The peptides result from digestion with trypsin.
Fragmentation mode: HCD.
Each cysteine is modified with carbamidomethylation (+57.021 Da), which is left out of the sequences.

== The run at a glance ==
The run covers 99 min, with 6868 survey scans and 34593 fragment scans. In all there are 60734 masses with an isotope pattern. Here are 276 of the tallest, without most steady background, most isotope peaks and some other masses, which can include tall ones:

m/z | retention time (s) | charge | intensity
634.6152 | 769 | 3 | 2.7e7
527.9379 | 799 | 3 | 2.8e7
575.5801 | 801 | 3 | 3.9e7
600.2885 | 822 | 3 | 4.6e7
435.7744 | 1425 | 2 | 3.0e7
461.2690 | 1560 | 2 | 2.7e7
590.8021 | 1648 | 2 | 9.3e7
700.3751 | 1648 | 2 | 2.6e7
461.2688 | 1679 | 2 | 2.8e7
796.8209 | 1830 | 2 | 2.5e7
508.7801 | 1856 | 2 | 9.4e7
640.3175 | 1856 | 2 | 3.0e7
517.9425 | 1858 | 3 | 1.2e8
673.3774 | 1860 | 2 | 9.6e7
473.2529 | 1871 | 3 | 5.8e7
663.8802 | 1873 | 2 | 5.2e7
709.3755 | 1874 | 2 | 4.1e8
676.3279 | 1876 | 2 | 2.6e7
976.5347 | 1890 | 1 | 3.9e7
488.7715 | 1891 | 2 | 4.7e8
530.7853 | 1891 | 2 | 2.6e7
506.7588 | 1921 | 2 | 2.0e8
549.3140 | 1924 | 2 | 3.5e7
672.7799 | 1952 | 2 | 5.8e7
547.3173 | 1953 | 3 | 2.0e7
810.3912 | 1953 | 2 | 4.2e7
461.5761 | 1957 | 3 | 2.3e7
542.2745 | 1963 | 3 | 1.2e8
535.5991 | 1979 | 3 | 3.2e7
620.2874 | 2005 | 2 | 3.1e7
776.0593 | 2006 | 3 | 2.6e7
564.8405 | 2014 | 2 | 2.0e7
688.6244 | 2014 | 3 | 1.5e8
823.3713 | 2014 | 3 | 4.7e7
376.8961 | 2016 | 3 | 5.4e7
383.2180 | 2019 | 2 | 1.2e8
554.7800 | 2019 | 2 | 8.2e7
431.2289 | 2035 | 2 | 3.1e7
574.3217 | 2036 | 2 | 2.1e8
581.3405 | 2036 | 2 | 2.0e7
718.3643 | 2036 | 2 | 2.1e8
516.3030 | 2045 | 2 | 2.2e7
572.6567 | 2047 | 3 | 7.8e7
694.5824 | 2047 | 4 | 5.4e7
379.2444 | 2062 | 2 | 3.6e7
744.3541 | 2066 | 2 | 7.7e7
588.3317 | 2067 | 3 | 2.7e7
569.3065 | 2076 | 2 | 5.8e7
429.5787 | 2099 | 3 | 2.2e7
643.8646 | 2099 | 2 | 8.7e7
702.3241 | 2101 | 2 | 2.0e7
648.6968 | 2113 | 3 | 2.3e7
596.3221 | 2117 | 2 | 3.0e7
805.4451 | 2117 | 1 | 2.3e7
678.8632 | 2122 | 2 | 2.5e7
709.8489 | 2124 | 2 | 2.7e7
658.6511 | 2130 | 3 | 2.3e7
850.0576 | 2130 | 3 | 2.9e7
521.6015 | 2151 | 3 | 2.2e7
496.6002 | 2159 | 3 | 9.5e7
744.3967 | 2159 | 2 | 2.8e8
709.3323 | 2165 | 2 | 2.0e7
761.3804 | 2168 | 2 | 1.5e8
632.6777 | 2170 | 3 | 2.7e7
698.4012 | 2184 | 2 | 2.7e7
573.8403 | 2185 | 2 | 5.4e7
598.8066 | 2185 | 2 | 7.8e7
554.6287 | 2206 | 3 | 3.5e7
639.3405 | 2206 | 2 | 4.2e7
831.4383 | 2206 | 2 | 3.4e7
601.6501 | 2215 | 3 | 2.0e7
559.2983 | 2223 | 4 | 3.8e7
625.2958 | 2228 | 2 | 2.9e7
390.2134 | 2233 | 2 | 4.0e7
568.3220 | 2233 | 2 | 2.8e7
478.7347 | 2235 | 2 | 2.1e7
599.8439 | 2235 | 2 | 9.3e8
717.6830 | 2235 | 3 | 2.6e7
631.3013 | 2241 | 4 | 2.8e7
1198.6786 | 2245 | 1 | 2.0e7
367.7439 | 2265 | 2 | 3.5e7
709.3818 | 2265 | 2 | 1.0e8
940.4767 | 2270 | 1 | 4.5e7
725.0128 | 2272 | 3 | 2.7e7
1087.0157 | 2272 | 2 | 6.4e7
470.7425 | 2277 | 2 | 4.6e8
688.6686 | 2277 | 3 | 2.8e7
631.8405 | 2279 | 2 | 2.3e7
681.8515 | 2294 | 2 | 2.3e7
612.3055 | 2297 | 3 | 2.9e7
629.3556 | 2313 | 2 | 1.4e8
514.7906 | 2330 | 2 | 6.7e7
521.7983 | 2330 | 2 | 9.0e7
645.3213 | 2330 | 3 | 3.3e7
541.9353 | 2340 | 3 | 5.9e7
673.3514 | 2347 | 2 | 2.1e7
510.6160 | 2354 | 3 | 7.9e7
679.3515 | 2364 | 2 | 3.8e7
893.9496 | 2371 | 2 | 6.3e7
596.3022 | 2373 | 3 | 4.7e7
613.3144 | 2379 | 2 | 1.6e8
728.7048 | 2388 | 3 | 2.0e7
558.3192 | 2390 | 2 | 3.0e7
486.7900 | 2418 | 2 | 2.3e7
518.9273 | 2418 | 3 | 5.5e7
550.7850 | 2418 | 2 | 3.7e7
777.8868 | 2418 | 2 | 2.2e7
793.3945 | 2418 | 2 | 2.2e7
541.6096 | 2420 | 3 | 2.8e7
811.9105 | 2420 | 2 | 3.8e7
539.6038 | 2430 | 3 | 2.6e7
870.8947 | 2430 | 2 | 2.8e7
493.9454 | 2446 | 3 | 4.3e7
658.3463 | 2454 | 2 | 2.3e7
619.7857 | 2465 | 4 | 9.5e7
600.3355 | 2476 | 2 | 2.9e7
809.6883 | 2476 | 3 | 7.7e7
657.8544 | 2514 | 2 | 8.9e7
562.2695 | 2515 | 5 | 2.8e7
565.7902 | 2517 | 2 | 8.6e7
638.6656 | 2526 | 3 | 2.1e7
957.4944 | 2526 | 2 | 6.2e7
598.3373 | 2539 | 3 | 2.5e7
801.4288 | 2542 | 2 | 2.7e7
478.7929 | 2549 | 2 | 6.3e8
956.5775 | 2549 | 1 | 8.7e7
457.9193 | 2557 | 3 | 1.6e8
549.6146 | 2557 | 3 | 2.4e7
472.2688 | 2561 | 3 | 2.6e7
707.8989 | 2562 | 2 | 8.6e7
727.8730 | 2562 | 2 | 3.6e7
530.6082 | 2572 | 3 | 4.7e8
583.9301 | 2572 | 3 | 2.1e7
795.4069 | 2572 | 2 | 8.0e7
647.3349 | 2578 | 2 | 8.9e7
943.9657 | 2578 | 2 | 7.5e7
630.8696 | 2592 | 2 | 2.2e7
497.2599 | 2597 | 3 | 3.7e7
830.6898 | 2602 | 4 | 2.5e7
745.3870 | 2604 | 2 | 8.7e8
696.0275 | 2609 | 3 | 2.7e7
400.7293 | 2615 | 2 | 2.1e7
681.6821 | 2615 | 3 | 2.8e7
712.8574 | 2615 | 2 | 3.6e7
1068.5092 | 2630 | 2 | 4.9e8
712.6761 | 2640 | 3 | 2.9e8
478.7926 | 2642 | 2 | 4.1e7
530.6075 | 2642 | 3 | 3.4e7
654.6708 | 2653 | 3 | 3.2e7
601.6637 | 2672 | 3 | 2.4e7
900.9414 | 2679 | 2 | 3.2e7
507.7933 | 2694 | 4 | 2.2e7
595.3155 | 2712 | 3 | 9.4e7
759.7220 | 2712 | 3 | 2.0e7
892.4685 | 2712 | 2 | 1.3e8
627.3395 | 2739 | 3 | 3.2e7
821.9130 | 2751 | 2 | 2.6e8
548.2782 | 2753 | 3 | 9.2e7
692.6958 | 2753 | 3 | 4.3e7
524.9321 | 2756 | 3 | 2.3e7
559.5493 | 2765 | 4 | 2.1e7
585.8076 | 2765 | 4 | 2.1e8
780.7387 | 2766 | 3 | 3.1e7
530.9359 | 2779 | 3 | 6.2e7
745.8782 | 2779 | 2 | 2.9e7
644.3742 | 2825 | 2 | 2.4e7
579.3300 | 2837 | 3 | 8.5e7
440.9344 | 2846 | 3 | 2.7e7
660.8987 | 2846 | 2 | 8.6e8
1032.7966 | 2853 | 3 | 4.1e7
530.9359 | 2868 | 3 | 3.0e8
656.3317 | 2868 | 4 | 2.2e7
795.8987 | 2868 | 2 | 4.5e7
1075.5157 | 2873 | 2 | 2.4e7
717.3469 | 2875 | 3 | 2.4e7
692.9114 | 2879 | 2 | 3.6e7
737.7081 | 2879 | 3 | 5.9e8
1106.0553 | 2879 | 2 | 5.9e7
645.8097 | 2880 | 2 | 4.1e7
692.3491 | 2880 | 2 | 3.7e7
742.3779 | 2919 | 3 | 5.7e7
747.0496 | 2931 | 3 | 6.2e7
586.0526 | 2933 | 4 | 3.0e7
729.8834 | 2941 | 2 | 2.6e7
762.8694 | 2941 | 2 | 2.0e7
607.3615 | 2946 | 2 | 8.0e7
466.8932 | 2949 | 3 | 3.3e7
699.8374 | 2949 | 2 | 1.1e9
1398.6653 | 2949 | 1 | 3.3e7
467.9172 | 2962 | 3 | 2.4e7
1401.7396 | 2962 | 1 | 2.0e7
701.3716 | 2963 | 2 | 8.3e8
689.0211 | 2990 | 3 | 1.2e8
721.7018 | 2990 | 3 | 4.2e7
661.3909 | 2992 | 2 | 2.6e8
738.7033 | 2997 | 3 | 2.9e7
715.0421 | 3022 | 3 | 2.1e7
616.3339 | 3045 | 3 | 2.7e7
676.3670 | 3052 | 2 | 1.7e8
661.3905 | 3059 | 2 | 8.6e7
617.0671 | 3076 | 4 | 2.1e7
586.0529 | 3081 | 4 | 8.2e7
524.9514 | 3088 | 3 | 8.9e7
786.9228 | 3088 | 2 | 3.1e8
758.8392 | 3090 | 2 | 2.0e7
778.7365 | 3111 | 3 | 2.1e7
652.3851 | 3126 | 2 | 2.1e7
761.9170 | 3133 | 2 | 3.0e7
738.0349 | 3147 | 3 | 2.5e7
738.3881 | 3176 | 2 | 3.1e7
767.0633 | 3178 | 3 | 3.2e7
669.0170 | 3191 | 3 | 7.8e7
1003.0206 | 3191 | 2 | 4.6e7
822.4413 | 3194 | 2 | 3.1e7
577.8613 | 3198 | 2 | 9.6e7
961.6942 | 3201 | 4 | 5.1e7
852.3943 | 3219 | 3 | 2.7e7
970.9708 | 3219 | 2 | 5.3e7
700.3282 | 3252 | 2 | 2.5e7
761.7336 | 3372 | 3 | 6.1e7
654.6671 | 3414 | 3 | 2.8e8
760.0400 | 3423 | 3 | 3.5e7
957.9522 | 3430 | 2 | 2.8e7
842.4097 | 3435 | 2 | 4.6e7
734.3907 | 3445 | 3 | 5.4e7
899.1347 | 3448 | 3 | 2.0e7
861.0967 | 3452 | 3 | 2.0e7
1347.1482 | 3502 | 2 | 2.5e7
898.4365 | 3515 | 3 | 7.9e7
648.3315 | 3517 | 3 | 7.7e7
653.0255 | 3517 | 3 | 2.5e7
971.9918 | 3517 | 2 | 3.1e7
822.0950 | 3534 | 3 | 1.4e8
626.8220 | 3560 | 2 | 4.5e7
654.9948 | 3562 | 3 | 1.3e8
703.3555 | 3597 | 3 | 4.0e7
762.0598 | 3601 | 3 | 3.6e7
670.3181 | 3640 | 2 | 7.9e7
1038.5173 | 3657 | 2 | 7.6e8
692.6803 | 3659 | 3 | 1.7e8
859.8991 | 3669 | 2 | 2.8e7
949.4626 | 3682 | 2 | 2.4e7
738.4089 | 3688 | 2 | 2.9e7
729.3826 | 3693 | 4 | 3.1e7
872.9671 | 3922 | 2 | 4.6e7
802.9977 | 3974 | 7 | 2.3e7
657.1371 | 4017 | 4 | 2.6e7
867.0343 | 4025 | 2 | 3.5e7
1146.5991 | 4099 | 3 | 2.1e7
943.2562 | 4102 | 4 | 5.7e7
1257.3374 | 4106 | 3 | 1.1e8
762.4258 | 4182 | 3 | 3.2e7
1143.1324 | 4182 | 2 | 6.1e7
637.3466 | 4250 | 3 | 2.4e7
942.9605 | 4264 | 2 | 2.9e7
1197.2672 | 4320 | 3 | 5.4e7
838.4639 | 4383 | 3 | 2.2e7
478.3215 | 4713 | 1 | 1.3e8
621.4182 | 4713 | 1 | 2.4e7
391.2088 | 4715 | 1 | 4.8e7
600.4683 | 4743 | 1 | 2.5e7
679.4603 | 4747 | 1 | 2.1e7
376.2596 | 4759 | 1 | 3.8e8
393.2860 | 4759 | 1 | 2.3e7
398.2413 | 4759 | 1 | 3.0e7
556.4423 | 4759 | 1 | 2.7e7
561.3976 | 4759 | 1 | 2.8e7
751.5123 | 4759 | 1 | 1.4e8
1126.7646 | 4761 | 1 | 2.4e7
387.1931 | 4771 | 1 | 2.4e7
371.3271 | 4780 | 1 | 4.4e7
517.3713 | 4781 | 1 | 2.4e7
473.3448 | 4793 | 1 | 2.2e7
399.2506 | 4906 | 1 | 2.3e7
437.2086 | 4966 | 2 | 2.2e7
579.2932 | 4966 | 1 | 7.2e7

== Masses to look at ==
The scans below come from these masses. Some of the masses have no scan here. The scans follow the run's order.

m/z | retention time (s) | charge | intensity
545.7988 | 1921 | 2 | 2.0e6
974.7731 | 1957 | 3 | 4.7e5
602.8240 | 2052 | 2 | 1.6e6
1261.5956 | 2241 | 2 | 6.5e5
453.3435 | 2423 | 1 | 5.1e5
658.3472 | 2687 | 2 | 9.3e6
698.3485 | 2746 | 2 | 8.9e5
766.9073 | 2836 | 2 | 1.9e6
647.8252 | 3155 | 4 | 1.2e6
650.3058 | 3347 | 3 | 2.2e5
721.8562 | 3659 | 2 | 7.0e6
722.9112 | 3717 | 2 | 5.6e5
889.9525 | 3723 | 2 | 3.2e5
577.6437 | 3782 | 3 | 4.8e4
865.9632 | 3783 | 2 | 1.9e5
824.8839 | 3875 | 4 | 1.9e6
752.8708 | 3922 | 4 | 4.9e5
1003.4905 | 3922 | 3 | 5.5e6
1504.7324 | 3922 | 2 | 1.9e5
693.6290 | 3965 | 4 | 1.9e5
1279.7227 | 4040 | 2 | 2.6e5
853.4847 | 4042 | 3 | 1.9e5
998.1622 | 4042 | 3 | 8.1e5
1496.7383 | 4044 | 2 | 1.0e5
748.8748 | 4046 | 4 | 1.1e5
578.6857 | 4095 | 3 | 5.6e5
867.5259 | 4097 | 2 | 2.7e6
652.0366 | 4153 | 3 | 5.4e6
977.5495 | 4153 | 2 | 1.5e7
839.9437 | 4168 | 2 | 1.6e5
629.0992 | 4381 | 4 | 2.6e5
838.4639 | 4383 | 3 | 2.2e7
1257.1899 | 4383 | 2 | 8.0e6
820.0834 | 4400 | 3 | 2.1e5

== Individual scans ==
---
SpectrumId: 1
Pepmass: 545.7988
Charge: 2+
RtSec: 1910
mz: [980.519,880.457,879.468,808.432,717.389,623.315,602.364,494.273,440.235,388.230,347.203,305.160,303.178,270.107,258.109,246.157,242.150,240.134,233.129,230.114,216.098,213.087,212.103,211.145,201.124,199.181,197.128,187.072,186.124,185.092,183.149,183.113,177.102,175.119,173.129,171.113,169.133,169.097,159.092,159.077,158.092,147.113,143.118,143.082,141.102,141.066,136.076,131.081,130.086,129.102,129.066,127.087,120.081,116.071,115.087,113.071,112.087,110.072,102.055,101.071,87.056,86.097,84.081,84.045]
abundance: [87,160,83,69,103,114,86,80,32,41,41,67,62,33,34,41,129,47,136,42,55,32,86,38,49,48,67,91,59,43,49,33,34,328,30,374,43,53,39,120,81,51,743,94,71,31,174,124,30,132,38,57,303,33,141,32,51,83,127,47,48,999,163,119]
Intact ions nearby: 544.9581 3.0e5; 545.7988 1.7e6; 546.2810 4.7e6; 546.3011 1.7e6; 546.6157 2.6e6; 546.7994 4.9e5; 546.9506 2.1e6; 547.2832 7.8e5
Fragment assignments: y1+ = 175.119, y4+ = 388.230, y6+ = 602.364, y7+ = 717.389, y8+ = 880.457, b2+ = 211.145, y1-NH3+ = 158.092, a2+ = 183.149, Imm-L/I = 86.097, Imm-R-NH3 = 112.087, Imm-Y = 136.076
Top hit: LPYDTIGGVR
Certainty: 99%

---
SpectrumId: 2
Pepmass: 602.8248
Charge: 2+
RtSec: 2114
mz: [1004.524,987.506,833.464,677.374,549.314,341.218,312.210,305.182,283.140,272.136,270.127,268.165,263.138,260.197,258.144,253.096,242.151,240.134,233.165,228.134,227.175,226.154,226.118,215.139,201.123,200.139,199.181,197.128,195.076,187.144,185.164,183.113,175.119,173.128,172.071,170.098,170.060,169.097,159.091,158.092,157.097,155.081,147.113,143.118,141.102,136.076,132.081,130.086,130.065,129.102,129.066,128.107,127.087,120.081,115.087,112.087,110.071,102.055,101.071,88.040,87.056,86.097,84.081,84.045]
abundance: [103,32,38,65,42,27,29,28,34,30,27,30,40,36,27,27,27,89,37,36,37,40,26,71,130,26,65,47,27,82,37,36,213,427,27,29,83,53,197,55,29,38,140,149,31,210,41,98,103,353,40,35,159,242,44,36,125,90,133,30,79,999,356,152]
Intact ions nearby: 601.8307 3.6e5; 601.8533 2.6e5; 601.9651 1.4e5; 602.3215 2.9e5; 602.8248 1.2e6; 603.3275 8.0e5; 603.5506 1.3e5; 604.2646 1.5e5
Fragment assignments: y1+ = 175.119, y4+ = 549.314, y5+ = 677.374, y7+ = 833.464, y9+ = 1004.524, b2+ = 201.123, b3+ = 258.144, y1-NH3+ = 158.092, y2-NH3+ = 272.136, y9-NH3+ = 987.506, b2-H2O+ = 183.113, b3-H2O+ = 240.134, a2+ = 173.128, int. GV-CO = 129.102, int. GV = 157.097, int. GN = 172.071, int. VQ-CO = 200.139, int. VQ = 228.134, Imm-Q-NH3 = 84.045, Imm-L/I = 86.097, Imm-N = 87.056, Imm-Q = 101.071, Imm-R-NH3 = 112.087, Imm-F = 120.081
Top hit: SIGNGVQFLNR
Certainty: 99%

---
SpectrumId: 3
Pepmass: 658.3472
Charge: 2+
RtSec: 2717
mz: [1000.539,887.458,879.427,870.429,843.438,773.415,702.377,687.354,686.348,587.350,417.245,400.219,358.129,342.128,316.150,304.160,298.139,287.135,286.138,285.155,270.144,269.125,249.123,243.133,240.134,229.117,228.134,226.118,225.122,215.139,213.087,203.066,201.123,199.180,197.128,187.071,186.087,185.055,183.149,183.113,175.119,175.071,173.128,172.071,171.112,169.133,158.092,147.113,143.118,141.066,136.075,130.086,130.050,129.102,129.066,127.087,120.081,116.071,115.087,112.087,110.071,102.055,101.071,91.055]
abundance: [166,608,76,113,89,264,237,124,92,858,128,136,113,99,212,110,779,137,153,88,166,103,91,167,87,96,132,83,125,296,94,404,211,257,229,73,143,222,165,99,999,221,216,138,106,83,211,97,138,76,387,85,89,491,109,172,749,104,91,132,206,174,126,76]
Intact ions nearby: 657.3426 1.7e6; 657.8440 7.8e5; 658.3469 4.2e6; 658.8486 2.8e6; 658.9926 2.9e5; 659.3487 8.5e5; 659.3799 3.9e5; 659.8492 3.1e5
Fragment assignments: y1+ = 175.119, y5+ = 587.350, y7+ = 773.415, y8+ = 887.458, y9+ = 1000.539, b2+ = 201.123, b3+ = 316.150, y1-NH3+ = 158.092, y8-NH3+ = 870.429, b2-H2O+ = 183.113, b3-H2O+ = 298.139, a2+ = 173.128, int. ING = 285.155, Imm-E = 102.055, Imm-R-NH3 = 112.087
Top hit: LSDINGELEAVR
Certainty: 60%

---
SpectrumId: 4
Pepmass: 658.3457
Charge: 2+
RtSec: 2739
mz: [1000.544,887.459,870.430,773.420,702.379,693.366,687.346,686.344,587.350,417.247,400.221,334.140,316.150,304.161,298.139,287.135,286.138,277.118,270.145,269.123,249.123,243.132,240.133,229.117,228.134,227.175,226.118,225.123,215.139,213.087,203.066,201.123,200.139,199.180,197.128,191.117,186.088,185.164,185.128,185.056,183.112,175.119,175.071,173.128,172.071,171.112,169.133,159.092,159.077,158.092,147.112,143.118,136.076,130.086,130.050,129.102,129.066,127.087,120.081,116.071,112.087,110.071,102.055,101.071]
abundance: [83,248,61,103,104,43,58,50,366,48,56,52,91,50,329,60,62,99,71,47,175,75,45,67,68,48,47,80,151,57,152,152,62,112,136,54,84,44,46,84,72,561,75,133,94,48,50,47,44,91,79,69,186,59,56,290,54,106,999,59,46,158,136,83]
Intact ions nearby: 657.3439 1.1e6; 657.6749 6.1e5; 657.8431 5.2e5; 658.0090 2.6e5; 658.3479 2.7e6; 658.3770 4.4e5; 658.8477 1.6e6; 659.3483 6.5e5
Fragment assignments: y1+ = 175.119, y5+ = 587.350, y7+ = 773.420, y8+ = 887.459, y9+ = 1000.544, b2+ = 201.123, b3+ = 316.150, y1-NH3+ = 158.092, y8-NH3+ = 870.430, b2-H2O+ = 183.112, b3-H2O+ = 298.139, a2+ = 173.128, Imm-E = 102.055, Imm-R-NH3 = 112.087
Top hit: LSDINGELEAVR
Certainty: 35%
Competing matches: LSDNIGELEAVR (prob. 30%)
These differ by one swap of neighbours.

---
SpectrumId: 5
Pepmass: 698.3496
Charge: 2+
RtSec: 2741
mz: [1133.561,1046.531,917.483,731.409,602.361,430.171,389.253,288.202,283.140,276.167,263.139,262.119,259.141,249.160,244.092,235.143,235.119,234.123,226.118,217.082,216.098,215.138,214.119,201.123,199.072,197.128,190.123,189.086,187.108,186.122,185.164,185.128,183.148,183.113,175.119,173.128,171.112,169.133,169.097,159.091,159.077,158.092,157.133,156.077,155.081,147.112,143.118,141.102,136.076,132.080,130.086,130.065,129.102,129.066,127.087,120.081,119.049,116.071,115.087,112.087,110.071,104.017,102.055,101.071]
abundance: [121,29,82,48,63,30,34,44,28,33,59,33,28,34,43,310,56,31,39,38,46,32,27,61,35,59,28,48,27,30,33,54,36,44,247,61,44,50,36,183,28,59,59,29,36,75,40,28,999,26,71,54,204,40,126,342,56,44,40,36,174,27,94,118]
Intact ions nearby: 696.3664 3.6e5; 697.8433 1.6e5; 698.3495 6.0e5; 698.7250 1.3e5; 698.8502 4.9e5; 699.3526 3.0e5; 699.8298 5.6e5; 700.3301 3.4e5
Fragment assignments: y1+ = 175.119, y2+ = 276.167, y3+ = 389.253, y5+ = 602.361, y6+ = 731.409, y7+ = 917.483, y8+ = 1046.531, y9+ = 1133.561, b2+ = 263.139, y1-NH3+ = 158.092, y2-NH3+ = 259.141, a2+ = 235.143, int. VS-H2O = 169.097, int. NV-CO = 186.122, int. VS = 187.108, int. SE-CO = 189.086, int. IT-H2O = 197.128, int. SE-H2O = 199.072, int. NV = 214.119, int. IT = 215.138, int. EN-CO = 216.098, int. SE = 217.082, int. EN = 244.092, int. WEN = 430.171, Imm-E = 102.055, Imm-R-NH3 = 112.087, Imm-Y = 136.076, Imm-W = 159.091
Top hit: YVSEWENVITR
Certainty: 99%

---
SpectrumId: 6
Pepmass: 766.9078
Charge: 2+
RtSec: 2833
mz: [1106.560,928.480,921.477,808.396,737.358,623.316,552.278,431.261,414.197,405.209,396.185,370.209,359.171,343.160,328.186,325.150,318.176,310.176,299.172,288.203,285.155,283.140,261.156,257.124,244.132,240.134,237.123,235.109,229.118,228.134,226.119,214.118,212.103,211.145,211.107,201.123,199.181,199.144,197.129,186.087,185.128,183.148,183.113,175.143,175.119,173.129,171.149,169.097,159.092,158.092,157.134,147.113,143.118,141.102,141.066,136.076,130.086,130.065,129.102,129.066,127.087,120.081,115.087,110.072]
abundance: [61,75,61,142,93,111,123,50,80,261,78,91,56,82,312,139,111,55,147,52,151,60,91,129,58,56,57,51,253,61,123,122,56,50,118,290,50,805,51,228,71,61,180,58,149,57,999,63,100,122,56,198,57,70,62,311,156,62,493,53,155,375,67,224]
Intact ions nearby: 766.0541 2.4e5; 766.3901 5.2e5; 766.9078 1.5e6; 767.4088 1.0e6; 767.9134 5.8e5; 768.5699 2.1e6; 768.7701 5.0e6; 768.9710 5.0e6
Fragment assignments: y1+ = 147.113, y2+ = 261.156, y3+ = 318.176, y4+ = 405.209, y5+ = 552.278, y6+ = 623.316, y7+ = 737.358, y8+ = 808.396, y9+ = 921.477, y11+ = 1106.560, b2+ = 199.144, b3+ = 328.186, y1-H2O+ = 129.102, y1-NH3+ = 130.086, y2-NH3+ = 244.132, y8-NH3++ = 396.185, b3-H2O+ = 310.176, a2+ = 171.149, int. AL-CO = 157.134, int. NA-CO = 158.092, int. AL = 185.128, int. NA = 186.087, int. VE-CO = 201.123, int. VE-H2O = 211.107, int. VN = 214.118, int. VE = 229.118, int. FS = 235.109, int. ANA = 257.124, int. VNA = 285.155, int. NAL = 299.172, int. EVN-H2O = 325.150, int. EVN = 343.160, int. NALA = 370.209, int. EVNA = 414.197, Imm-F = 120.081
Top hit: VVEVNALANAFSGNK
Certainty: 99%

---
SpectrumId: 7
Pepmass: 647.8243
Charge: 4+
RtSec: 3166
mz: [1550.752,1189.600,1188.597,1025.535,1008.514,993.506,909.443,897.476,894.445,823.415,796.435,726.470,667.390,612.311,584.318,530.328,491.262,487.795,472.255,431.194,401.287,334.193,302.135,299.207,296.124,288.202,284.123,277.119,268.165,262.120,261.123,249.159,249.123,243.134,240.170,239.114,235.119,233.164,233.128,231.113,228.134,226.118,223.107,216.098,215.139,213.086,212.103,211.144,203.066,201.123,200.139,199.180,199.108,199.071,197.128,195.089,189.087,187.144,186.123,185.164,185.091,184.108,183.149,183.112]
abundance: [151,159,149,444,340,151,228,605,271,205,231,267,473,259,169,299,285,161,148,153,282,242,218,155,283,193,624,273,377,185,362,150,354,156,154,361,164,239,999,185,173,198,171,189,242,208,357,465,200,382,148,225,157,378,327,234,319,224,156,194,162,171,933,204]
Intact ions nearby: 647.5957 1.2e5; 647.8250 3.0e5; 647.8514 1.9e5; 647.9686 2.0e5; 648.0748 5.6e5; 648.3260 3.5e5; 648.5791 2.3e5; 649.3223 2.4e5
Fragment assignments: y2+ = 288.202, y3+ = 401.287, y4+ = 530.328, y5+ = 667.390, y5++ = 334.193, y6+ = 796.435, y7+ = 897.476, y8+ = 1025.535, y9+ = 1188.597, y12+ = 1550.752, y8-NH3+ = 1008.514, y13-H2O++ = 823.415, b2-H2O+ = 199.071, b3-H2O+ = 296.124, a2+ = 189.087, int. PIFN = 472.255, int. PYLTH = 612.311, y9+ isotope = 1189.600
Top hit: ESPYLTHPIFNTYQTEHELLR
Certainty: 90%

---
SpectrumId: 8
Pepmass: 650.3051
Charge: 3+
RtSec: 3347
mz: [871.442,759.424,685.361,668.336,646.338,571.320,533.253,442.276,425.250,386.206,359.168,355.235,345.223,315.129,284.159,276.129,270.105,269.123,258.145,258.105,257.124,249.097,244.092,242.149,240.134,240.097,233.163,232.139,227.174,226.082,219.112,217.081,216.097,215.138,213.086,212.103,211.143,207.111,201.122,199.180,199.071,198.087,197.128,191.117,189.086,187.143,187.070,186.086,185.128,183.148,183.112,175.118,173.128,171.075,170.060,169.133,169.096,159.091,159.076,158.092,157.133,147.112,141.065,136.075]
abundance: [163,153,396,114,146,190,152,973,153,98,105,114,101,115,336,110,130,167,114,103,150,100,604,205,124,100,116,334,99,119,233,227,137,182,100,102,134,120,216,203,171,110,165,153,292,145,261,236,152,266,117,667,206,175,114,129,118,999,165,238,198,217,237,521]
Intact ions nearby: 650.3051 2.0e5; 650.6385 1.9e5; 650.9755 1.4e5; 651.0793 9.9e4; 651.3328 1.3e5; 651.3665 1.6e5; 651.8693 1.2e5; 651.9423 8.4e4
Fragment assignments: y1+ = 175.118, y2+ = 232.139, y3+ = 345.223, y4+ = 442.276, y5+ = 571.320, y6+ = 685.361, y7+ = 871.442, b2+ = 187.070, b3+ = 244.092, b4+ = 315.129, y1-NH3+ = 158.092, y4-NH3+ = 425.250, y6-NH3+ = 668.336, b3-H2O+ = 226.082, a2+ = 159.076, a3+ = 216.097, int. AI-CO = 157.133, int. IS-CO = 173.128, int. IS-H2O = 183.112, int. PI-CO = 183.148, int. AI = 185.128, int. SE-CO = 189.086, int. AF-CO = 191.117, int. SE-H2O = 199.071, int. IS = 201.122, int. PI = 211.143, int. SE = 217.081, int. AF = 219.112, Imm-W = 159.091
Top hit: ADGAFAISEDTWNEPIGR
Certainty: 50%
Competing matches: ADGAFAISEDTWNEPLGR (prob. 50%)
I/L variants: identical fragment masses.

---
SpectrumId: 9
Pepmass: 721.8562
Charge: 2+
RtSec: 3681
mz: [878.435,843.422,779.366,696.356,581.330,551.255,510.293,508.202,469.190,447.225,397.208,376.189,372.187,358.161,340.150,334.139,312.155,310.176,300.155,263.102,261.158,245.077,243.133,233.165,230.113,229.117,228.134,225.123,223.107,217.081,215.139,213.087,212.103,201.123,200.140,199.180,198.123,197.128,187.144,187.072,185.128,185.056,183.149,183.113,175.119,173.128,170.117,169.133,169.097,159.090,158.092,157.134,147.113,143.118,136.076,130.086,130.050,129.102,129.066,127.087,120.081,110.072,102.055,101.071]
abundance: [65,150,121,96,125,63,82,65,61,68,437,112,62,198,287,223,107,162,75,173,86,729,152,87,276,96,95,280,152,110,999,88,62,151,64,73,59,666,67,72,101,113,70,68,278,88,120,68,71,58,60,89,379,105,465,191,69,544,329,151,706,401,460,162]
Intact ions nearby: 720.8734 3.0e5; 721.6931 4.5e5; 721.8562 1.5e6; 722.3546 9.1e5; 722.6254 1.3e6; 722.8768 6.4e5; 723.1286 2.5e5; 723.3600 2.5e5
Fragment assignments: y1+ = 147.113, y2+ = 310.176, y3+ = 397.208, y4+ = 510.293, y5+ = 581.330, y6+ = 696.356, y7+ = 843.422, b2+ = 243.133, b3+ = 358.161, y1-H2O+ = 129.102, y1-NH3+ = 130.086, b2-H2O+ = 225.123, b3-H2O+ = 340.150, b4-H2O+ = 469.190, a1+ = 102.055, a2+ = 215.139, int. AI-CO = 157.134, int. IS-CO = 173.128, int. IS-H2O = 183.113, int. AI = 185.128, int. DA = 187.072, int. IS = 201.123, int. DE-CO = 217.081, int. ID = 229.117, int. IF-CO = 233.165, int. DE = 245.077, int. IF = 261.158, int. FD = 263.102, int. DAI = 300.155, int. FDA = 334.139, int. IFD = 376.189, int. IFDA = 447.225, Imm-F = 120.081, Imm-Y = 136.076
Top hit: EIDEIFDAISYK
Certainty: 99%

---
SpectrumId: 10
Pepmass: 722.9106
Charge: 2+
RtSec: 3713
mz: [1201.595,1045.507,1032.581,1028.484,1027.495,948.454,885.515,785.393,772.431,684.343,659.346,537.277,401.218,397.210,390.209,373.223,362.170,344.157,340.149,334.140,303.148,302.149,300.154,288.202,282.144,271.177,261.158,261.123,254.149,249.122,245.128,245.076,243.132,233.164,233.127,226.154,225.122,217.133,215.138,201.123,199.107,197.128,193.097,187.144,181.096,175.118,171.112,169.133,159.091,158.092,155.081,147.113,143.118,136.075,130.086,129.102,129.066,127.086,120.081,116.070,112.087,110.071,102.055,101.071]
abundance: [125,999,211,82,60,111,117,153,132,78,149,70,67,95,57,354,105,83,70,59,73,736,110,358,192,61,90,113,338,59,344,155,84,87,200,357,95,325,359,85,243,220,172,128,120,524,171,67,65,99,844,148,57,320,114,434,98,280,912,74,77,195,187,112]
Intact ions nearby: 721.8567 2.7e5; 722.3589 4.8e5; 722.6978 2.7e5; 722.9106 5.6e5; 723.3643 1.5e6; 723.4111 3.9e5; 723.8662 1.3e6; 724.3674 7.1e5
Fragment assignments: y1+ = 175.118, y2+ = 288.202, y6+ = 659.346, y7+ = 772.431, y8+ = 885.515, y9+ = 1032.581, b2+ = 199.107, b3+ = 300.154, y1-NH3+ = 158.092, y2-NH3+ = 271.177, b2-H2O+ = 181.096, b3-H2O+ = 282.144, a2+ = 171.112, Imm-Q = 101.071, Imm-R-NH3 = 112.087, Imm-F = 120.081
Top hit: TPTIFLLGAQDLR
Certainty: 98%

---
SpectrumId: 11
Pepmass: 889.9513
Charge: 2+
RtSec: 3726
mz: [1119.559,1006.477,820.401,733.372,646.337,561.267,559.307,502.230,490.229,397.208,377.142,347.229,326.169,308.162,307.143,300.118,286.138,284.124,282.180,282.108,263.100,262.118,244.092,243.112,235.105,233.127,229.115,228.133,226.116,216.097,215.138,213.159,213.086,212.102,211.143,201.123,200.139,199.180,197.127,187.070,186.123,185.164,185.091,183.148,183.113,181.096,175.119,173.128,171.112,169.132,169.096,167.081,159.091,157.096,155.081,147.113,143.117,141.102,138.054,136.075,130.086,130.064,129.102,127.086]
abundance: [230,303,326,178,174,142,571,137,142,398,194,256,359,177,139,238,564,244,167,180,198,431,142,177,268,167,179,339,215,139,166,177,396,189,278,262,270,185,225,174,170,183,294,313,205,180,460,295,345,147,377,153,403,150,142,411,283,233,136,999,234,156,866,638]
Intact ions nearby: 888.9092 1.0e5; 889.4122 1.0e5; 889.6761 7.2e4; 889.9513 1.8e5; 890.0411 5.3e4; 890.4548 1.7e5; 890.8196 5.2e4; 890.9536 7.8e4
Fragment assignments: y1+ = 147.113, y3+ = 347.229, y5+ = 559.307, y6+ = 646.337, y7+ = 733.372, y8+ = 820.401, y9+ = 1006.477, y10+ = 1119.559, b2+ = 171.112, b3+ = 286.138, y1-H2O+ = 129.102, y1-NH3+ = 130.086, a2+ = 143.117, int. SPD-H2O = 282.108, int. SPD = 300.118, int. DFN = 377.142, int. DFNI = 490.229, Imm-W = 159.091
Top hit: AVDFNIIWSSSPDSLK
Certainty: 85%
Competing matches: VADFNIIWSSSPDSLK (prob. 5%)
More than one sequence is compatible with the scan.

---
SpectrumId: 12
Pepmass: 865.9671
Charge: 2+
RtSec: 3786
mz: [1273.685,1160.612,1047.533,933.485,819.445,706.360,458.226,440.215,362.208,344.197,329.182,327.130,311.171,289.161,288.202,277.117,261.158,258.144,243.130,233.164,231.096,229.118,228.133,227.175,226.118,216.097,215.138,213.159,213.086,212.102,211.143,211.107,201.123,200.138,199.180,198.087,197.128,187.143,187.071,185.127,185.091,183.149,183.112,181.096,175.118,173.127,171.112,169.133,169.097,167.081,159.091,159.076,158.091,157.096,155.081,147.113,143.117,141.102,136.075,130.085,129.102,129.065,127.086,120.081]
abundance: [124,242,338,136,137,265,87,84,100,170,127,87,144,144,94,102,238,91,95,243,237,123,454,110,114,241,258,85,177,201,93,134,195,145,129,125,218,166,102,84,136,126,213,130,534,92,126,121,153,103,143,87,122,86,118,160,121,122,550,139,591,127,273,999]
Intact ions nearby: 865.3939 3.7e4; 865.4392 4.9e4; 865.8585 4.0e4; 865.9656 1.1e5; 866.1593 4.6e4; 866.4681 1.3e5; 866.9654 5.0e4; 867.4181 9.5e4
Fragment assignments: y1+ = 175.118, y2+ = 289.161, y6+ = 706.360, y7+ = 819.445, y8+ = 933.485, y9+ = 1047.533, y10+ = 1160.612, y11+ = 1273.685, b2+ = 228.133, b3+ = 329.182, b4+ = 458.226, y1-NH3+ = 158.091, b2-NH3+ = 211.107, b3-H2O+ = 311.171, b4-H2O+ = 440.215, a2+ = 200.138, Imm-F = 120.081
Top hit: LNTELLNNLGNFVNR
Certainty: 99%

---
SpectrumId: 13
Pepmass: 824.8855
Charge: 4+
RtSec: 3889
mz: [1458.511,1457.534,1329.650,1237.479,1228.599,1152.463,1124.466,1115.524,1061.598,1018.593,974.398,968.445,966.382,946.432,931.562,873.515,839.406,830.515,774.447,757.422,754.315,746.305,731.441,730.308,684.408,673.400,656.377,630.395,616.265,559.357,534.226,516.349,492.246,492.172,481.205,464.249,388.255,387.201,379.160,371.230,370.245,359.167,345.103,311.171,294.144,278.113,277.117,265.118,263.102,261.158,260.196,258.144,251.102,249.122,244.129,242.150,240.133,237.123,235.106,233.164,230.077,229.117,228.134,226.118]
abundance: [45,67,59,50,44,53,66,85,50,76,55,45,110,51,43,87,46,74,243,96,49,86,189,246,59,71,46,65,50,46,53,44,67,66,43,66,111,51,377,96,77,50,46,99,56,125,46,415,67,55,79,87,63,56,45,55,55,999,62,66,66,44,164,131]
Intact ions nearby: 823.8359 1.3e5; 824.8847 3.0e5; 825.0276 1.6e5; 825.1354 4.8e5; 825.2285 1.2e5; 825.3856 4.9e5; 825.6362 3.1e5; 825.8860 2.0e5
Fragment assignments: y2+ = 260.196, y3+ = 388.255, y4+ = 559.357, y5+ = 673.400, y6+ = 774.447, y7+ = 873.515, y9+ = 1061.598, b2+ = 265.118, b3+ = 379.160, b4+ = 492.246, y3-H2O+ = 370.245, y3-NH3+ = 371.230, y5-NH3+ = 656.377, y6-NH3+ = 757.422, b8-NH3+ = 966.382, a2+ = 237.123, a4+ = 464.249, int. NI = 228.134, int. DN = 230.077, int. IF-CO = 233.164, int. FD-CO = 235.106, int. QL = 242.150, int. IF = 261.158, int. FD = 263.102, int. YN = 278.113, int. DND = 345.103, int. TNK[Carbamyl] = 387.201, int. FDND = 492.172, int. PDFRDD = 746.305
Top hit: TYNIFDNDPDFRDDYGWTSTVTNK[Carbamyl]QLK
Certainty: 40%

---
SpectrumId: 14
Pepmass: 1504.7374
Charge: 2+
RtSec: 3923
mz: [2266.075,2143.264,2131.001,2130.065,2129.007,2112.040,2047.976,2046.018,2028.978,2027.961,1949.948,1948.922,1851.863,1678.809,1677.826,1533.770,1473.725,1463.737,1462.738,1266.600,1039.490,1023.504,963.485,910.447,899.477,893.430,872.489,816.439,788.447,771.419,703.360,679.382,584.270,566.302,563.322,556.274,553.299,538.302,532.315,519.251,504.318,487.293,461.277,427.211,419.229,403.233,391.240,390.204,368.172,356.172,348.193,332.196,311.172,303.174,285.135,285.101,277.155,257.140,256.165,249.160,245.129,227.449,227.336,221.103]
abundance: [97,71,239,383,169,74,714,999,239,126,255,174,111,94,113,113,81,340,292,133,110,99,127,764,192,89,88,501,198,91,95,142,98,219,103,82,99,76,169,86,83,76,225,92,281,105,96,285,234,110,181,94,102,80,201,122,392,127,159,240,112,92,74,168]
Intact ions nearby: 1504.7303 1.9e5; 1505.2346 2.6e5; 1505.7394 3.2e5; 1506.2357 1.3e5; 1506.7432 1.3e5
Fragment assignments: y3+ = 303.174, y4+ = 390.204, y5+ = 519.251, y8+ = 910.447, y9+ = 1039.490, y11+ = 1266.600, y13+ = 1462.738, y14+ = 1533.770, y16+ = 1677.826, y18+ = 1851.863, y19+ = 1948.922, y20+ = 2046.018, y20++ = 1023.504, b2+ = 277.155, b4+ = 461.277, b5+ = 532.315, b6+ = 679.382, b7+ = 816.439, b8+ = 963.485, y8-NH3+ = 893.430, y20-H2O+ = 2027.961, y20-NH3+ = 2028.978, b8-CH4SO+ = 899.477, a2+ = 249.160, a5+ = 504.318, a7+ = 788.447, int. PF = 245.129, int. IAA = 256.165, int. FH-CO = 257.140, int. HM[Oxidation] = 285.101, int. FH = 285.135, int. PVN = 311.172, int. YIA = 348.193, int. AFH = 356.172, int. IAAF = 403.233, int. YIAA = 419.229, int. AAFH = 427.211, int. PVNLE = 553.299, y13+ isotope = 1463.737
Top hit: LYIAAFHM[Oxidation]PPSSGSAPVNLEPFFESAGR
Certainty: 98%

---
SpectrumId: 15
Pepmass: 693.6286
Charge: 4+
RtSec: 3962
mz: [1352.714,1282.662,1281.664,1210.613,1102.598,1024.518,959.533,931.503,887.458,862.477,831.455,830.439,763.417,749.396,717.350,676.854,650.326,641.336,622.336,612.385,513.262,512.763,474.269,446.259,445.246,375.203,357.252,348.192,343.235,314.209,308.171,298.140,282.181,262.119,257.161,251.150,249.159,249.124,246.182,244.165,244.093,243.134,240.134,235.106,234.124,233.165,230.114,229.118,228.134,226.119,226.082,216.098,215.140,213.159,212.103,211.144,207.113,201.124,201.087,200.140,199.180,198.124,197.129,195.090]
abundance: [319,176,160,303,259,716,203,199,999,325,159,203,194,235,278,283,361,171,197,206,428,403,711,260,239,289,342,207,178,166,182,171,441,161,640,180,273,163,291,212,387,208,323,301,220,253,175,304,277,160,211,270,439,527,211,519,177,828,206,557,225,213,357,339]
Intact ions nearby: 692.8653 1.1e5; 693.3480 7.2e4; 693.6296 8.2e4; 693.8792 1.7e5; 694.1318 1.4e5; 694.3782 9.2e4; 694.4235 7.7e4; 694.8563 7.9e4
Fragment assignments: y3+ = 375.203, y4+ = 474.269, y6+ = 717.350, y7+ = 830.439, y8+ = 887.458, y9+ = 1024.518, y9++ = 512.763, y11+ = 1210.613, y12+ = 1281.664, y12++ = 641.336, y13+ = 1352.714, y13++ = 676.854, b2+ = 213.159, b7+ = 749.396, b8+ = 862.477, b9+ = 959.533, a3+ = 314.209, int. AAS-H2O = 212.103, int. AAS = 230.114, int. PLA = 282.181, int. GHL = 308.171, int. LAY = 348.192, int. PLAY = 445.246, y9++ isotope = 513.262, y12+ isotope = 1282.662
Top hit: VLENVGHLPLAYIAASVHGLQDVAER
Certainty: 99%

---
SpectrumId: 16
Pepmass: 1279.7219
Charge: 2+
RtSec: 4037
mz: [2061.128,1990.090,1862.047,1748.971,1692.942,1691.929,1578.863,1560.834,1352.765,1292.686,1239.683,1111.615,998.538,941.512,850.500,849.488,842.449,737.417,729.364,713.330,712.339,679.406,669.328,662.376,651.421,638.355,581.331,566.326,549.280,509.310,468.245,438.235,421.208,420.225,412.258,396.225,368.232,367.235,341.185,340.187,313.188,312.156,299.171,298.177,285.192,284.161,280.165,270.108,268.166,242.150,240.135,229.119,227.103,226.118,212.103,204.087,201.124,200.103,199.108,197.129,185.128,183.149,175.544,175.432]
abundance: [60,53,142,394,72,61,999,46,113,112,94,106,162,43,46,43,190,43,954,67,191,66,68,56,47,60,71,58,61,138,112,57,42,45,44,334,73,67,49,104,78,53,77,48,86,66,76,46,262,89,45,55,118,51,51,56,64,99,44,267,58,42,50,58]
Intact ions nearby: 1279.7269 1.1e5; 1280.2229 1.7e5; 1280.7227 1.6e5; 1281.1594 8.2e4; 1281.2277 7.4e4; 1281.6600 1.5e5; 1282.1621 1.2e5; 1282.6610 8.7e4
Fragment assignments: y8+ = 729.364, y9+ = 842.449, y10+ = 941.512, y11+ = 998.538, y12+ = 1111.615, y13+ = 1239.683, y14+ = 1352.765, y16+ = 1578.863, y17+ = 1691.929, y18+ = 1748.971, y19+ = 1862.047, y20+ = 1990.090, y21+ = 2061.128, b2+ = 201.124, y8-NH3+ = 712.339, y16-H2O+ = 1560.834, b3-H2O+ = 284.161, b9-H2O+ = 849.488, int. PV = 197.129, int. TP = 199.108, int. AQ = 200.103, int. PGG = 212.103, int. PE = 227.103, int. QL = 242.150, int. PVA = 268.166, int. TPV-H2O = 280.165, int. TPV = 298.177, int. VAQ = 299.171, int. AQL = 313.188, int. LPE = 340.187, int. GVIP = 367.235, int. PVAQ = 396.225, int. VAQL = 412.258, int. PELQ = 468.245, int. PVAQL = 509.310, int. PVAQLG = 566.326, int. PELQL = 581.331, int. PELQLG = 638.355, y17+ isotope = 1692.942
Top hit: ISTPVAQLGLPELQLGVIPGGGGTQR
Certainty: 99%

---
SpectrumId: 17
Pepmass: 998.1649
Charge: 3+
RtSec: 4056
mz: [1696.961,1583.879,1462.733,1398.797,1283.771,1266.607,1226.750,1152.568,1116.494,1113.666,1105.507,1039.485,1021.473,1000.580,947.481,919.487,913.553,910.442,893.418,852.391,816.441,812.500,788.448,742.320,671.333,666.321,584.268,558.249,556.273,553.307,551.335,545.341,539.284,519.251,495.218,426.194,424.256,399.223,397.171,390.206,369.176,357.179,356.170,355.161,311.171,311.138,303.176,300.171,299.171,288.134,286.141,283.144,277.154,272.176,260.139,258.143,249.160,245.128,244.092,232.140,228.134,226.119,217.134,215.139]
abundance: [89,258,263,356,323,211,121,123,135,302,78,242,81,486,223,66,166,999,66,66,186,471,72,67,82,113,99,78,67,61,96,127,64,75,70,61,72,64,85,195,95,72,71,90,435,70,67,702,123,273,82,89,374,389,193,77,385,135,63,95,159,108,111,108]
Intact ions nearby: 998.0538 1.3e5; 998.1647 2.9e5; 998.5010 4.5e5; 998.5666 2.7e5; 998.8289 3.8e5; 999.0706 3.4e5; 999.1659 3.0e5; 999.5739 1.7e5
Compared with scan 14, this peptide measures about 15.99 Da lighter. Recurring here: scan 14's b7+, y3+, y4+, y5+, y8+, y9+, y11+ and y13+. Moved by the same mass: scan 14's b8+ to 947.481.
Fragment assignments: y2+ = 232.140, y3+ = 303.176, y4+ = 390.206, y5+ = 519.251, y6+ = 666.321, y8+ = 910.442, y9+ = 1039.485, y10+ = 1152.568, y11+ = 1266.607, y13+ = 1462.733, b2+ = 277.154, b7+ = 816.441, b8+ = 947.481, y8-NH3+ = 893.418, y9-H2O+ = 1021.473, a2+ = 249.160, a7+ = 788.448, a8+ = 919.487, int. PVN = 311.171, int. AFH = 356.170, int. NLE = 357.179, int. PPSS = 369.176, int. PVNL = 424.256
Top hit: LYIAAFHMPPSSGSAPVNLEPFFESAGR
Certainty: 90%

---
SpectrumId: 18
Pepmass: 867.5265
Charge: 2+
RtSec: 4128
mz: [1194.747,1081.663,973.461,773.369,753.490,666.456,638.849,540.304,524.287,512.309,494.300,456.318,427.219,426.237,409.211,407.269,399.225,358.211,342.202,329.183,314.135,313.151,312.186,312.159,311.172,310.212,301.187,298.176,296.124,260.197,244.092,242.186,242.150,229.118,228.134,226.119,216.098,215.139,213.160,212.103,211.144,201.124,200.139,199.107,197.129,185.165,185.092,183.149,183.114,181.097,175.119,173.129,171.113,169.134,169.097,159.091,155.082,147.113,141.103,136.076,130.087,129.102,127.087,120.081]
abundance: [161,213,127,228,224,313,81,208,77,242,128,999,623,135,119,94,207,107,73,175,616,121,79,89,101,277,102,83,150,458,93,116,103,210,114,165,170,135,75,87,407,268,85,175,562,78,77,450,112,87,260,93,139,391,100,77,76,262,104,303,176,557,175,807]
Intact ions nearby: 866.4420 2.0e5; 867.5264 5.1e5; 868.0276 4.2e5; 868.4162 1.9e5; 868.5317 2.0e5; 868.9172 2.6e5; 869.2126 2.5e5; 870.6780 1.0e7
Fragment assignments: y1+ = 147.113, y2+ = 260.197, y4+ = 456.318, y6+ = 666.456, y7+ = 753.490, y10+ = 1081.663, y11+ = 1194.747, b2+ = 211.144, b4+ = 427.219, b5+ = 540.304, y1-H2O+ = 129.102, y1-NH3+ = 130.087, y2-H2O+ = 242.186, b4-H2O+ = 409.211, a2+ = 183.149, a4+ = 399.225, a5+ = 512.309, int. PTN[Deamidated]-H2O = 296.124, int. ISP = 298.176, int. LPV = 310.212, int. LSQ-H2O = 311.172, int. PTN[Deamidated] = 314.135, int. LSQ = 329.183, int. N[Deamidated]IL = 342.202, int. PLPV = 407.269, int. QISP = 426.237
Top hit: LPTN[Deamidated]ILSQISPLPVLK
Certainty: 99%

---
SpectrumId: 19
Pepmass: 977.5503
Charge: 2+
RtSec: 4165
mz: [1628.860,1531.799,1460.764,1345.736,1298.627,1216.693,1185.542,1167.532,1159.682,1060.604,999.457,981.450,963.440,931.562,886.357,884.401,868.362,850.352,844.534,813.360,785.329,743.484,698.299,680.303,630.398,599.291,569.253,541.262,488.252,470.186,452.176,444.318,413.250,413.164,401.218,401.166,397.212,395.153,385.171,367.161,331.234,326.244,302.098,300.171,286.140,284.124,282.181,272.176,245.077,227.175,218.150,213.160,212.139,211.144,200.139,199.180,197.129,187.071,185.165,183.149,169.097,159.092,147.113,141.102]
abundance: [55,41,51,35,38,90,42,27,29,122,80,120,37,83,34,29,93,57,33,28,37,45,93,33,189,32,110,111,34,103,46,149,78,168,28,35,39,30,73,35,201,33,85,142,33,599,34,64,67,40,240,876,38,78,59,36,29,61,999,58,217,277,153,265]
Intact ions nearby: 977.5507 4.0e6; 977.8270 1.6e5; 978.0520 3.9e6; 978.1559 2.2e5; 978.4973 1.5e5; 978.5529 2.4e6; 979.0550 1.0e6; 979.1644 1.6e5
Fragment assignments: y1+ = 147.113, y2+ = 218.150, y3+ = 331.234, y4+ = 444.318, y5+ = 630.398, y6+ = 743.484, y7+ = 844.534, y8+ = 931.562, y9+ = 1060.604, y10+ = 1159.682, y11+ = 1216.693, y12+ = 1345.736, y13+ = 1460.764, y14+ = 1531.799, y15+ = 1628.860, b2+ = 213.160, b3+ = 326.244, y2-H2O+ = 200.139, a2+ = 185.165, int. PA-CO = 141.102, int. PA = 169.097, int. LP-CO = 183.149, int. AD = 187.071, int. IL-CO = 199.180, int. LP = 211.144, int. IL = 227.175, int. DE = 245.077, int. IW-CO = 272.176, int. LPA = 282.181, int. PAD = 284.124, int. EGV = 286.140, int. IW = 300.171, int. DEG = 302.098, int. DEGV = 401.166, int. TIW = 401.218, int. PADE = 413.164, int. PADEG = 470.186, int. STIW = 488.252, int. PADEGV = 569.253, Imm-W = 159.092
Top hit: VILPADEGVESTIWLLAK
Certainty: 99%

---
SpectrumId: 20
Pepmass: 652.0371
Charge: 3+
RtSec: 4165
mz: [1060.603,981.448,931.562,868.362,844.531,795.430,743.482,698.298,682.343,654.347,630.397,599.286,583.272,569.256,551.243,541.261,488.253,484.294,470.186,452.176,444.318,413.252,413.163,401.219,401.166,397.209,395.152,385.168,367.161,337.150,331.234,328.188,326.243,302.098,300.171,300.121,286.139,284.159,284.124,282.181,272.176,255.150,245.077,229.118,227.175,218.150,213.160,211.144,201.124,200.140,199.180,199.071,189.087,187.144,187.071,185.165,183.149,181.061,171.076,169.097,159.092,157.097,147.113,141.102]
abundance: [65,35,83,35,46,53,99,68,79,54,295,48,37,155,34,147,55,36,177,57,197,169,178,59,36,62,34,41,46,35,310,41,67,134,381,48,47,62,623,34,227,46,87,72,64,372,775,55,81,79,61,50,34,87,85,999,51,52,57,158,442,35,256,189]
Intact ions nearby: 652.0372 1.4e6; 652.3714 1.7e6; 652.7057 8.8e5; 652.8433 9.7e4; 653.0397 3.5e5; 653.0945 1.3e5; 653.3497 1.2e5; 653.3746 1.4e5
Same neutral mass as scan 19, at another charge and at about the same time. Recurring here: scan 19's y2+, y3+, y4+, y5+, y6+, y7+, y8+ and y9+.
Fragment assignments: y1+ = 147.113, y2+ = 218.150, y3+ = 331.234, y4+ = 444.318, y5+ = 630.397, y6+ = 743.482, y7+ = 844.531, y8+ = 931.562, y9+ = 1060.603, b2+ = 213.160, b3+ = 326.243, b8+ = 795.430, y2-H2O+ = 200.140, y2-NH3+ = 201.124, a2+ = 185.165, int. PA-CO = 141.102, int. GV = 157.097, int. PA = 169.097, int. ST-H2O = 171.076, int. LP-CO = 183.149, int. AD = 187.071, int. ST = 189.087, int. IL-CO = 199.180, int. LP = 211.144, int. IL = 227.175, int. VE = 229.118, int. DE = 245.077, int. IW-CO = 272.176, int. LPA = 282.181, int. PAD = 284.124, int. EGV = 286.139, int. IW = 300.171, int. DEG = 302.098, int. LPAD = 397.209, int. DEGV = 401.166, int. TIW = 401.219, int. PADE = 413.163, int. IWL = 413.252, int. PADEG = 470.186, int. WLLA = 484.294, int. STIW = 488.253, int. PADEGV = 569.256, Imm-W = 159.092
Top hit: VILPADEGVESTIWLLAK
Certainty: 99%

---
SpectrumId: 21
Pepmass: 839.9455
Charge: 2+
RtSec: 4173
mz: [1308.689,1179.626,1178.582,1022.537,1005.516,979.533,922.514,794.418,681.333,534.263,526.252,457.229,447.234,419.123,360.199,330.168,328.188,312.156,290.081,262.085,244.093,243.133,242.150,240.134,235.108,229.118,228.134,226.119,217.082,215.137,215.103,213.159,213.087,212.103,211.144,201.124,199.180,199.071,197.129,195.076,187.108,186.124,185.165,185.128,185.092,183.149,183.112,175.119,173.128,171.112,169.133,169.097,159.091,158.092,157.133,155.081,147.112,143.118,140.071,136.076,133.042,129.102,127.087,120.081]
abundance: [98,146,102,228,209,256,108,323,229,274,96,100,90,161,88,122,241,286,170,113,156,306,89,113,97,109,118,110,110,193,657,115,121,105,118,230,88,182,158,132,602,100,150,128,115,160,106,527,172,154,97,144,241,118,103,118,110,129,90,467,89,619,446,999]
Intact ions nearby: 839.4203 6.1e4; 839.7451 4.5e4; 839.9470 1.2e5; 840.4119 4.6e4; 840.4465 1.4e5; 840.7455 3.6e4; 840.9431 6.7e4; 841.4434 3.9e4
Fragment assignments: y1+ = 175.119, y3+ = 360.199, y4+ = 447.234, y5+ = 534.263, y6+ = 681.333, y7+ = 794.418, y9+ = 1022.537, b2+ = 215.103, b3+ = 328.188, b4+ = 457.229, y1-NH3+ = 158.092, y9-NH3+ = 1005.516, b5-H2O+ = 526.252, a2+ = 187.108, int. IES-H2O = 312.156, int. IES = 330.168, Imm-F = 120.081
Top hit: DVIESIGK[Carbamyl]LFSSNAR
Certainty: 70%

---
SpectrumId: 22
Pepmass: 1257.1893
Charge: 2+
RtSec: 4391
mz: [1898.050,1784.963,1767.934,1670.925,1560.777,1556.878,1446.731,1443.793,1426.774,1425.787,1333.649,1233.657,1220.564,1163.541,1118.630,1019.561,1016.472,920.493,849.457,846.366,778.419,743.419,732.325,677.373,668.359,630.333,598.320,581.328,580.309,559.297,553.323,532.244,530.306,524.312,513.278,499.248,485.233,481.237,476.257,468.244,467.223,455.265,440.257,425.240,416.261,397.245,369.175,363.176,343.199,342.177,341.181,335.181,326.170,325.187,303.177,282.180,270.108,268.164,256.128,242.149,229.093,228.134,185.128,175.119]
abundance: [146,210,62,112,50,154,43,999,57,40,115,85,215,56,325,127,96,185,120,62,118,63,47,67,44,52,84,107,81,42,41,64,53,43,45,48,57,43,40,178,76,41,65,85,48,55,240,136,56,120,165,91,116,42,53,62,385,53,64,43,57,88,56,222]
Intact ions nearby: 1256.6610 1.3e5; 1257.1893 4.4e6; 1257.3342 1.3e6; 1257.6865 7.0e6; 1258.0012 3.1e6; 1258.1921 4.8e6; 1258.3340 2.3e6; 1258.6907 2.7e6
Fragment assignments: y1+ = 175.119, y2+ = 303.177, y3+ = 416.261, y4+ = 530.306, y5+ = 677.373, y6+ = 778.419, y7+ = 849.457, y8+ = 920.493, y9+ = 1019.561, y10+ = 1118.630, y11+ = 1233.657, y13+ = 1443.793, y14+ = 1556.878, y15+ = 1670.925, y16+ = 1784.963, y17+ = 1898.050, b2+ = 185.128, b3+ = 242.149, b4+ = 343.199, y4-NH3+ = 513.278, y13-H2O+ = 1425.787, y13-NH3+ = 1426.774, y16-NH3+ = 1767.934, b4-H2O+ = 325.187, b6-H2O+ = 499.248, b7-H2O+ = 598.320, int. IN = 228.134, int. NN = 229.093, int. PLD = 326.170, int. INN = 342.177, int. PLDV = 425.240
Top hit: LAGTSSVINNLPLDVVAATFNLQR
Certainty: 99%
Probably co-isolated: LSPGDVVIIPAGHPVAITASSNLNLLGFGINAENNER (3+), giving y4+ = 532.244, b7+ = 668.359, y6+ = 732.325, y7+ = 846.366, y9+ = 1016.472, y10+ = 1163.541, y11+ = 1220.564, y12+ = 1333.649, y13+ = 1446.731, y14+ = 1560.777

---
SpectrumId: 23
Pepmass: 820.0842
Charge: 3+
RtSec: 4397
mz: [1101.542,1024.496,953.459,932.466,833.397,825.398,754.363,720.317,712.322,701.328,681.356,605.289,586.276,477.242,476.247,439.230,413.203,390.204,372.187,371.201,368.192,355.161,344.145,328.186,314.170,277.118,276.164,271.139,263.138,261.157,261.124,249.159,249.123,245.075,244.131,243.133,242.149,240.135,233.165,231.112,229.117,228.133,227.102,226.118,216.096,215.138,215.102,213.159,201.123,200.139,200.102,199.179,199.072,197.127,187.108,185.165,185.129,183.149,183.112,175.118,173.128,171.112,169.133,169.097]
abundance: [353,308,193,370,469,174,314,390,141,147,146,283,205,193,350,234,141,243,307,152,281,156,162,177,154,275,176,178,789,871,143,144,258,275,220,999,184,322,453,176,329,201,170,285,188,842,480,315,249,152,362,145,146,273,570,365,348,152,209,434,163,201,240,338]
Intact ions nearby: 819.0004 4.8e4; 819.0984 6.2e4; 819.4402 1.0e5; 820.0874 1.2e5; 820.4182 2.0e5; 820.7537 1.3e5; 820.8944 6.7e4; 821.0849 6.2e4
Fragment assignments: y2+ = 261.157, y4+ = 476.247, y5+ = 605.289, y6+ = 720.317, y7+ = 833.397, y8+ = 932.466, b2+ = 243.133, b5+ = 586.276, b7+ = 754.363, b8+ = 825.398, b9+ = 953.459, b10+ = 1024.496, y2-NH3+ = 244.131, y3-NH3+ = 372.187, a2+ = 215.138, int. PAA = 240.135, int. AAQ = 271.139, int. AIE = 314.170, int. VID = 328.186, int. IDD = 344.145, int. DPAA = 355.161, int. PAAQ = 368.192, int. IEF = 390.204, int. PAAQA = 439.230
Top hit: IEIDDPAAQAIEFLVIDESQNK
Certainty: 99%

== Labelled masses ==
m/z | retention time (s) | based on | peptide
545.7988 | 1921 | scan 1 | LPYDTIGGVR
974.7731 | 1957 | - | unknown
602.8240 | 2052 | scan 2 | SIGNGVQFLNR
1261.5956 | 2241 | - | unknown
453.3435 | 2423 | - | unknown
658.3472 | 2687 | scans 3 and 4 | LSDINGELEAVR (uncertain)
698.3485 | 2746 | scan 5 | YVSEWENVITR
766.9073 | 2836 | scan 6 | VVEVNALANAFSGNK
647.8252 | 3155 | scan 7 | ESPYLTHPIFNTYQTEHELLR
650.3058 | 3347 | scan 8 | ADGAFAISEDTWNEPIGR (I or L uncertain)
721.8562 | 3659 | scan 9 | EIDEIFDAISYK
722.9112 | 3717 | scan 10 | TPTIFLLGAQDLR
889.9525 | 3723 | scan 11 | AVDFNIIWSSSPDSLK
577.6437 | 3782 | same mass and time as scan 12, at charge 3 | LNTELLNNLGNFVNR
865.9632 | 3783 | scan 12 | LNTELLNNLGNFVNR
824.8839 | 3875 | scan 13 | TYNIFDNDPDFRDDYGWTSTVTNK[Carbamyl]QLK (only a guess)
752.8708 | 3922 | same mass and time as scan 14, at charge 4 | LYIAAFHM[Oxidation]PPSSGSAPVNLEPFFESAGR
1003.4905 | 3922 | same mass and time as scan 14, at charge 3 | LYIAAFHM[Oxidation]PPSSGSAPVNLEPFFESAGR
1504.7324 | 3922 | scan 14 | LYIAAFHM[Oxidation]PPSSGSAPVNLEPFFESAGR
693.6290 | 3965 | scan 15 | VLENVGHLPLAYIAASVHGLQDVAER
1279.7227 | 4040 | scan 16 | ISTPVAQLGLPELQLGVIPGGGGTQR
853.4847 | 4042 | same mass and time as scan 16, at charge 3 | ISTPVAQLGLPELQLGVIPGGGGTQR
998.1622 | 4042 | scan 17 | LYIAAFHMPPSSGSAPVNLEPFFESAGR
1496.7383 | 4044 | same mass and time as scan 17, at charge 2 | LYIAAFHMPPSSGSAPVNLEPFFESAGR
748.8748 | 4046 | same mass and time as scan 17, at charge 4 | LYIAAFHMPPSSGSAPVNLEPFFESAGR
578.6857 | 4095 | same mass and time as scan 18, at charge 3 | LPTN[Deamidated]ILSQISPLPVLK
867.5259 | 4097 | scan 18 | LPTN[Deamidated]ILSQISPLPVLK
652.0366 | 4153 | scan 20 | VILPADEGVESTIWLLAK
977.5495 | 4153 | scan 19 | VILPADEGVESTIWLLAK
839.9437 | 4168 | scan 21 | DVIESIGK[Carbamyl]LFSSNAR (uncertain)
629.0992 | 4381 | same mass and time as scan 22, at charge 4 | LAGTSSVINNLPLDVVAATFNLQR
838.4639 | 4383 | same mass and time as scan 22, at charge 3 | LAGTSSVINNLPLDVVAATFNLQR
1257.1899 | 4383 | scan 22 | LAGTSSVINNLPLDVVAATFNLQR
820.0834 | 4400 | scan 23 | IEIDDPAAQAIEFLVIDESQNK